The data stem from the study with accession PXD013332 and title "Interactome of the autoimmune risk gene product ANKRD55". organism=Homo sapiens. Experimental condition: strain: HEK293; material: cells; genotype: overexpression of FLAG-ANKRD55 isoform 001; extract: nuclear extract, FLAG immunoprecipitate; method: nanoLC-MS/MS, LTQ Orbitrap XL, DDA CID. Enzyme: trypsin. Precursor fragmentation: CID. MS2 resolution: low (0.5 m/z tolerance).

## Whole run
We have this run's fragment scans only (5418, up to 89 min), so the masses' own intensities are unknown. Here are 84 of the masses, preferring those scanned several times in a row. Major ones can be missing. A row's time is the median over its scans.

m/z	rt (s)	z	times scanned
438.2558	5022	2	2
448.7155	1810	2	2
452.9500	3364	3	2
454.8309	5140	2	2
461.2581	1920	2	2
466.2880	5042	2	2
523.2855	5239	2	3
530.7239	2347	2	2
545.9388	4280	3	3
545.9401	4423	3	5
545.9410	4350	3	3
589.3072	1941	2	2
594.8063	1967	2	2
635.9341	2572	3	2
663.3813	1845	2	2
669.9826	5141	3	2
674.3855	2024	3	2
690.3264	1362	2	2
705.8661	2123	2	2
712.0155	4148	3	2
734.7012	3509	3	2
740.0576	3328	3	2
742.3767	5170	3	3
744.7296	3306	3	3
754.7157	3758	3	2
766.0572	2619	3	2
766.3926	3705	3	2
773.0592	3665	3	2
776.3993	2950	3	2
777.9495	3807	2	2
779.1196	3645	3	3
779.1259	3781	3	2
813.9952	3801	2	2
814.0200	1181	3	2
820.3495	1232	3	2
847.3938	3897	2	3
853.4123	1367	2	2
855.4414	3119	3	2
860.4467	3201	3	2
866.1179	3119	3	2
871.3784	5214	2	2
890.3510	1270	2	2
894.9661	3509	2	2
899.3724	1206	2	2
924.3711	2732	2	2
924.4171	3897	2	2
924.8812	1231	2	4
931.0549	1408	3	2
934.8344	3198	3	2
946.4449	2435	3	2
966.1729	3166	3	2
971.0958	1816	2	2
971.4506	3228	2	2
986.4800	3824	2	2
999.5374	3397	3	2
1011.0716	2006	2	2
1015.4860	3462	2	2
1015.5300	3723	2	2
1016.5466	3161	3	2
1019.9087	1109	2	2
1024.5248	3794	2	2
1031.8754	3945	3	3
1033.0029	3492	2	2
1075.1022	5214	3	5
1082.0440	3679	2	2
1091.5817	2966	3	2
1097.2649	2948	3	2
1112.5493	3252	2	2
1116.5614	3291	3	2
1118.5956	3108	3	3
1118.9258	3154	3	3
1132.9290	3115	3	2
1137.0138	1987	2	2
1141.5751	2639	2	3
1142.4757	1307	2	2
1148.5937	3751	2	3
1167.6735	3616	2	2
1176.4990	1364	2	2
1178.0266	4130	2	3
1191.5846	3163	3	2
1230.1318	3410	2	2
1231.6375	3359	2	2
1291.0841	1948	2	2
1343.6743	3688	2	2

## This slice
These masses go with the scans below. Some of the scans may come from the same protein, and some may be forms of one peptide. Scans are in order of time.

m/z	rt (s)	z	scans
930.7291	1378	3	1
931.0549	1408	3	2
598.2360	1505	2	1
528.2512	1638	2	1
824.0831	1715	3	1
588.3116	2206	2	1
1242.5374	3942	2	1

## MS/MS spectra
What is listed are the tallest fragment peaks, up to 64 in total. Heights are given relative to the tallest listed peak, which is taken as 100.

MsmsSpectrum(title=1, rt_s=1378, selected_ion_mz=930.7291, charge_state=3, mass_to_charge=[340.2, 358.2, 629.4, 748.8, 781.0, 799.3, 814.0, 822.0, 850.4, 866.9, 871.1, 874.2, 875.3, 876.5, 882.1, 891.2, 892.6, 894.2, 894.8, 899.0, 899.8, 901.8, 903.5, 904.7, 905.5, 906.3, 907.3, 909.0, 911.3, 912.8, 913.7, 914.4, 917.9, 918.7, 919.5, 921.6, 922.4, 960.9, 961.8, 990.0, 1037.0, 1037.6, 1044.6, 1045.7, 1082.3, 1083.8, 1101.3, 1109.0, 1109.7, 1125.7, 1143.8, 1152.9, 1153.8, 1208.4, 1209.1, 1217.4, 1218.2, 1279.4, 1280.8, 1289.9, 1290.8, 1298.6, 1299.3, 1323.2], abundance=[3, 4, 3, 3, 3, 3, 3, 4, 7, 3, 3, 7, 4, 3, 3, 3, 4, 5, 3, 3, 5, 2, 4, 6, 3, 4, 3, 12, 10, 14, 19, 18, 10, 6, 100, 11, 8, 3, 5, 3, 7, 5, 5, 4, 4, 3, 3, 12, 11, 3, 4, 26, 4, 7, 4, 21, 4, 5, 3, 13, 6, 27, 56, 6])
Proposed sequence: GHYESGSGQTSGFGQHESGSGQSSGYSK
Conf.: confident
Source protein: Hornerin (HRNR, Q86YZ3), a common contaminant
Fragment assignments: b3-18 (340.2); b3 (358.2); y16^2 (822.0); y17^2 (850.4); y18^2 (894.2); b9 (903.5); b18^2 (917.9); y21^2 (1037.0); y11 (1044.6); y11 13C (1045.7); y23^2 (1109.0); b23^2 (1125.7); y24^2 (1152.9); y25^2 (1217.4); y26-18^2 or y26-17^2 (1289.9); y26^2 (1298.6)

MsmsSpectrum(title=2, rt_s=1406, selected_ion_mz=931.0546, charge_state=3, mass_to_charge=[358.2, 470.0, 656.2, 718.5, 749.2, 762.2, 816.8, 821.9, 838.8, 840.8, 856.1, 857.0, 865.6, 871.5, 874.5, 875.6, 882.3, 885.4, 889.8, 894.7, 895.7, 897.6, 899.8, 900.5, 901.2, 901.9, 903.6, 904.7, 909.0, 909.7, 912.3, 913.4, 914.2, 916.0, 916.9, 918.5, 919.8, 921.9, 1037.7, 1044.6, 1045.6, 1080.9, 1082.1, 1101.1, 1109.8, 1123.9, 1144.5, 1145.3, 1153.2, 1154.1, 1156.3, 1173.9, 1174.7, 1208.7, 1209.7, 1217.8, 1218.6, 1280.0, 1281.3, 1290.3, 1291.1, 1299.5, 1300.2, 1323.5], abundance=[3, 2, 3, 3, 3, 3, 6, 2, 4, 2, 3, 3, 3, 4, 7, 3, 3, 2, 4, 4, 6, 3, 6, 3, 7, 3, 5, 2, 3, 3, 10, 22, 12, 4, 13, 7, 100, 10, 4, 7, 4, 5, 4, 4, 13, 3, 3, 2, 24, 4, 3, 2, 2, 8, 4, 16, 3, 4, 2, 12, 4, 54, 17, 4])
Proposed sequence: GHYESGSGQTSGFGQ[Deamidated]HESGSGQSSGYSK
Conf.: tentative
Next best: GHYESGSGQTSGFGQHESGSGQ[Deamidated]SSGYSK (doubtful); GHYESGSGQ[Deamidated]TSGFGQHESGSGQSSGYSK (doubtful)
Too few site-determining ions to place the modification firmly.
Source protein: Hornerin (HRNR, Q86YZ3), a common contaminant, if the peptide is right
Fragment assignments under the best match: b3 (358.2); b17^2 (874.5); y9 (900.5); y27^3 (912.3); y11 (1044.6); y11 13C (1045.6); y22^2 (1080.9); y23^2 (1109.8); y24^2 (1153.2); y25-18^2 (1208.7); y25^2 (1217.8); y26-18^2 or y26-17^2 (1290.3); y26^2 (1299.5)

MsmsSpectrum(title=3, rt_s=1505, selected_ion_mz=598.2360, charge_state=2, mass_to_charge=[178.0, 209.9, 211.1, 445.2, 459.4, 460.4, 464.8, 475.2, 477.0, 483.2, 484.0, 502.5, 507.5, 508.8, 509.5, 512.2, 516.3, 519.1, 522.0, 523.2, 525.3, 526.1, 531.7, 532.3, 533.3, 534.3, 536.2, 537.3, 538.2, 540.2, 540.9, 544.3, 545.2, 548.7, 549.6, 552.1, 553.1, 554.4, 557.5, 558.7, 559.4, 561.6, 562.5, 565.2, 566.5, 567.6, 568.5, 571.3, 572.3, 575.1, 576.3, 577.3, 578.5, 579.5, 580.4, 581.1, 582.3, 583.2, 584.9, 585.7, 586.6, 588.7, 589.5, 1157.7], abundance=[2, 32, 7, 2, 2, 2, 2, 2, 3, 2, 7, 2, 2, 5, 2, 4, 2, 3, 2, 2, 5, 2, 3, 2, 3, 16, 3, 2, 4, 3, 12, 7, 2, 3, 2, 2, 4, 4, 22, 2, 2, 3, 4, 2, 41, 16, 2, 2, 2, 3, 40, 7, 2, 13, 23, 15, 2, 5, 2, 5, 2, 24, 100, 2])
Proposed sequence: C[Carbamidomethyl]SPC[Carbamidomethyl]DTNWR
Conf.: leaning
Source protein: C-type lectin domain family 1 member B (CLEC1B, Q9P126), if the peptide is right
Fragment assignments: y3 (475.2); y4 (576.3); y4 13C (577.3); precursor-18^2 (589.5)

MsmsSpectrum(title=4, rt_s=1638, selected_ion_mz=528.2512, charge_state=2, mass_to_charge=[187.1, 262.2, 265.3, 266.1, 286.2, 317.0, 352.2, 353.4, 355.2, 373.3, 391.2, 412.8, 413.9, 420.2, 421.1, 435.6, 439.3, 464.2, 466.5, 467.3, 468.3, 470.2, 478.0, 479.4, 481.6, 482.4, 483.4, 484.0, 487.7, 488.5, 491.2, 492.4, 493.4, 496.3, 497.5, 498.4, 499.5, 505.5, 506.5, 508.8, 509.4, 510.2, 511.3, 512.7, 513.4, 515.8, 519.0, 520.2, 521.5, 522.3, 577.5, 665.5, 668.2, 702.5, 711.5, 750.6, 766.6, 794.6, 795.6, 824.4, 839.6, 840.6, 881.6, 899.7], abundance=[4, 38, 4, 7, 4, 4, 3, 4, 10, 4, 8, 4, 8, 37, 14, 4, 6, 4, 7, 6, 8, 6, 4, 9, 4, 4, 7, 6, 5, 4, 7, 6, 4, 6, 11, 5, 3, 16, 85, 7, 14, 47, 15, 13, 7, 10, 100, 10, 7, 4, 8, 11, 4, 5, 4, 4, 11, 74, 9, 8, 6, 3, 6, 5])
Proposed sequence: GGFEQKM[Oxidation]SR
Conf.: doubtful
Source protein: DnaJ homolog subfamily C member 15 (DNAJC15, Q9Y5T4), if the peptide is right
Fragment assignments: y2 or b3 (262.2); b4-18 (373.3); b4 (391.2); y5 (665.5); y6 (794.6); y6 13C (795.6); b8 (881.6)

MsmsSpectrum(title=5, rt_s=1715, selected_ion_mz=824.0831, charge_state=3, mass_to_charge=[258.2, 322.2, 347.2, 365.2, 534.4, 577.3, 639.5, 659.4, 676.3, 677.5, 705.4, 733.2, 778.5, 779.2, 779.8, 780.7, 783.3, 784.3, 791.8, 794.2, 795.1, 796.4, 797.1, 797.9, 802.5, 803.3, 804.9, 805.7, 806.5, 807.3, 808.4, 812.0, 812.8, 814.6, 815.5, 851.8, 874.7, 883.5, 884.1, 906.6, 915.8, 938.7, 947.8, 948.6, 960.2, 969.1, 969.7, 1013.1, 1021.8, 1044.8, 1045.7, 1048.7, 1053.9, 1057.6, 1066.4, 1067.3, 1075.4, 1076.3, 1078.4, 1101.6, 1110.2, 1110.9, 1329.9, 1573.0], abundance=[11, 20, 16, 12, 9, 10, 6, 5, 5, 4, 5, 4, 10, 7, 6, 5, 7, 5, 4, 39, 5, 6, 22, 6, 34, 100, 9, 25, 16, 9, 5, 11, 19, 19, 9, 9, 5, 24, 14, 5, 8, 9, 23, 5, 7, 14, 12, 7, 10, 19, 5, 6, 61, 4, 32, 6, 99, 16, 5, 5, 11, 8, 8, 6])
Proposed sequence: HNIPDKN[Deamidated]GRLPLHAATAEPDM[Oxidation]R
Conf.: tentative
Source protein: Ankyrin repeat domain-containing protein 55 (ANKRD55, Q3KP44), if the peptide is right
Fragment assignments: y2 (322.2); b3-18 (347.2); b3 (365.2); y4 (534.4); b5 (577.3); b6 (705.4); y21^3 (778.5); b14^2 (783.3); b7-18 (802.5); b7-17 (803.3); y16^2 (883.5); y8 (906.6); y17-18^2 (938.7); y17^2 (947.8); b18^2 (969.1); y19-18^2 (1044.8); y19^2 (1053.9); b20-18^2 (1066.4); b20^2 (1075.4); y20^2 (1110.2)

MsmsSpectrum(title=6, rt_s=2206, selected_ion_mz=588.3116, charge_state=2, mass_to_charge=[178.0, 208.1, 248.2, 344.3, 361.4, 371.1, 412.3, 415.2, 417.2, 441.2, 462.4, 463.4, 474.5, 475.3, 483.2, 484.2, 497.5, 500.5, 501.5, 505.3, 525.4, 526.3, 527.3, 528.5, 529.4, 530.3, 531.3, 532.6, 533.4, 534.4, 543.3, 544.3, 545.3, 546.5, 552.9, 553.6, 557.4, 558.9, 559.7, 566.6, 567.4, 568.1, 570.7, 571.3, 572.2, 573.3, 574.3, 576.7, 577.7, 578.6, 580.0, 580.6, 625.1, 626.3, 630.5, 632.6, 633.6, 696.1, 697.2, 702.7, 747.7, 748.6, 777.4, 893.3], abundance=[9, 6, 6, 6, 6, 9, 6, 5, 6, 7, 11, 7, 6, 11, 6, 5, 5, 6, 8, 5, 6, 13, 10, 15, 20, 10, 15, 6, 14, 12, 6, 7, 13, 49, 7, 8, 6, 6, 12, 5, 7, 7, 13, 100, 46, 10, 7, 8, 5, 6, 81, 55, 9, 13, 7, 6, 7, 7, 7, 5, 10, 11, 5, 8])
Proposed sequence: EADLDVATITK
Conf.: confident
Source protein: Nuclear pore complex protein Nup107 (NUP107, P57740)
Fragment assignments: y2 (248.2); y3-17 (344.3); y3 (361.4); y4 (462.4); b5-18 (526.3); y5 (533.4); b5 (544.3); y6 (632.6); y7 (747.7)

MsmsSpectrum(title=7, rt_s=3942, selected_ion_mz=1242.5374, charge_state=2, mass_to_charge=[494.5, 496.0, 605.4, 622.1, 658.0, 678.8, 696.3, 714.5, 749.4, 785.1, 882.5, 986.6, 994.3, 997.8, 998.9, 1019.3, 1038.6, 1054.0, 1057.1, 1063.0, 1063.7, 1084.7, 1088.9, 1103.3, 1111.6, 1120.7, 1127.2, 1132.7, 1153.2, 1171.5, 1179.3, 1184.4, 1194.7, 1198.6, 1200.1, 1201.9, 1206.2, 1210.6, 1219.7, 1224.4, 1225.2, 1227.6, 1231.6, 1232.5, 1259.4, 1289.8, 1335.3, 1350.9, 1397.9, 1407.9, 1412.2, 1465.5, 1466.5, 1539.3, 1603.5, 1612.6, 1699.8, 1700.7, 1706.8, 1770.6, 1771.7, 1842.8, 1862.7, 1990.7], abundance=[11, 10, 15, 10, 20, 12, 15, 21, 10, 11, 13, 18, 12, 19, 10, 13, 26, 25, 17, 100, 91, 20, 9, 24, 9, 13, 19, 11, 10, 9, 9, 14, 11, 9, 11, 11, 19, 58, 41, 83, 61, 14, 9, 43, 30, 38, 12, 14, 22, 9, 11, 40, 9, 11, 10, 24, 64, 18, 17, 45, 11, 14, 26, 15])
Proposed sequence: EDDPGEAASM[Oxidation]SM[Oxidation]FSDFLQSFLK
Conf.: confident
Source protein: Nuclear pore complex protein Nup107 (NUP107, P57740)
Fragment assignments: y4 (494.5); y5-17 (605.4); b7-18 (696.3); b7 (714.5); b8 (785.1); y7 (882.5); b10 (1019.3); y19^2 (1063.0); y9 (1084.7); y20^2 (1120.7); y10 (1231.6); y12 (1465.5); y12 13C (1466.5); y13 (1612.6); y14 (1699.8); y14 13C (1700.7); y15 (1770.6); y15 13C (1771.7); b17 (1862.7); b18 (1990.7)

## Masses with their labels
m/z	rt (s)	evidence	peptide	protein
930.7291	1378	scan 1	GHYESGSGQTSGFGQHESGSGQSSGYSK	HRNR, a contaminant
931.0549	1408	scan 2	GHYESGSGQTSGFGQ[Deamidated]HESGSGQSSGYSK (only a guess)	HRNR, a contaminant, if the peptide is right
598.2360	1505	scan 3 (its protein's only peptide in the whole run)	C[Carbamidomethyl]SPC[Carbamidomethyl]DTNWR (uncertain)	CLEC1B, if the peptide is right (rests on one peptide)
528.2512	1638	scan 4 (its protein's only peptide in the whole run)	GGFEQKM[Oxidation]SR (only a guess)	DNAJC15, if the peptide is right (rests on one peptide)
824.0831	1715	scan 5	HNIPDKN[Deamidated]GRLPLHAATAEPDM[Oxidation]R (uncertain)	ANKRD55, if the peptide is right
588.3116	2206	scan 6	EADLDVATITK	NUP107
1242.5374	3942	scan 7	EDDPGEAASM[Oxidation]SM[Oxidation]FSDFLQSFLK	NUP107

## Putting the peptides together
- Scans 6 and 7: 2 peptides of Nuclear pore complex protein Nup107 (NUP107, P57740). These scans cover residues 143-164 and 627-637 of its 925 residues.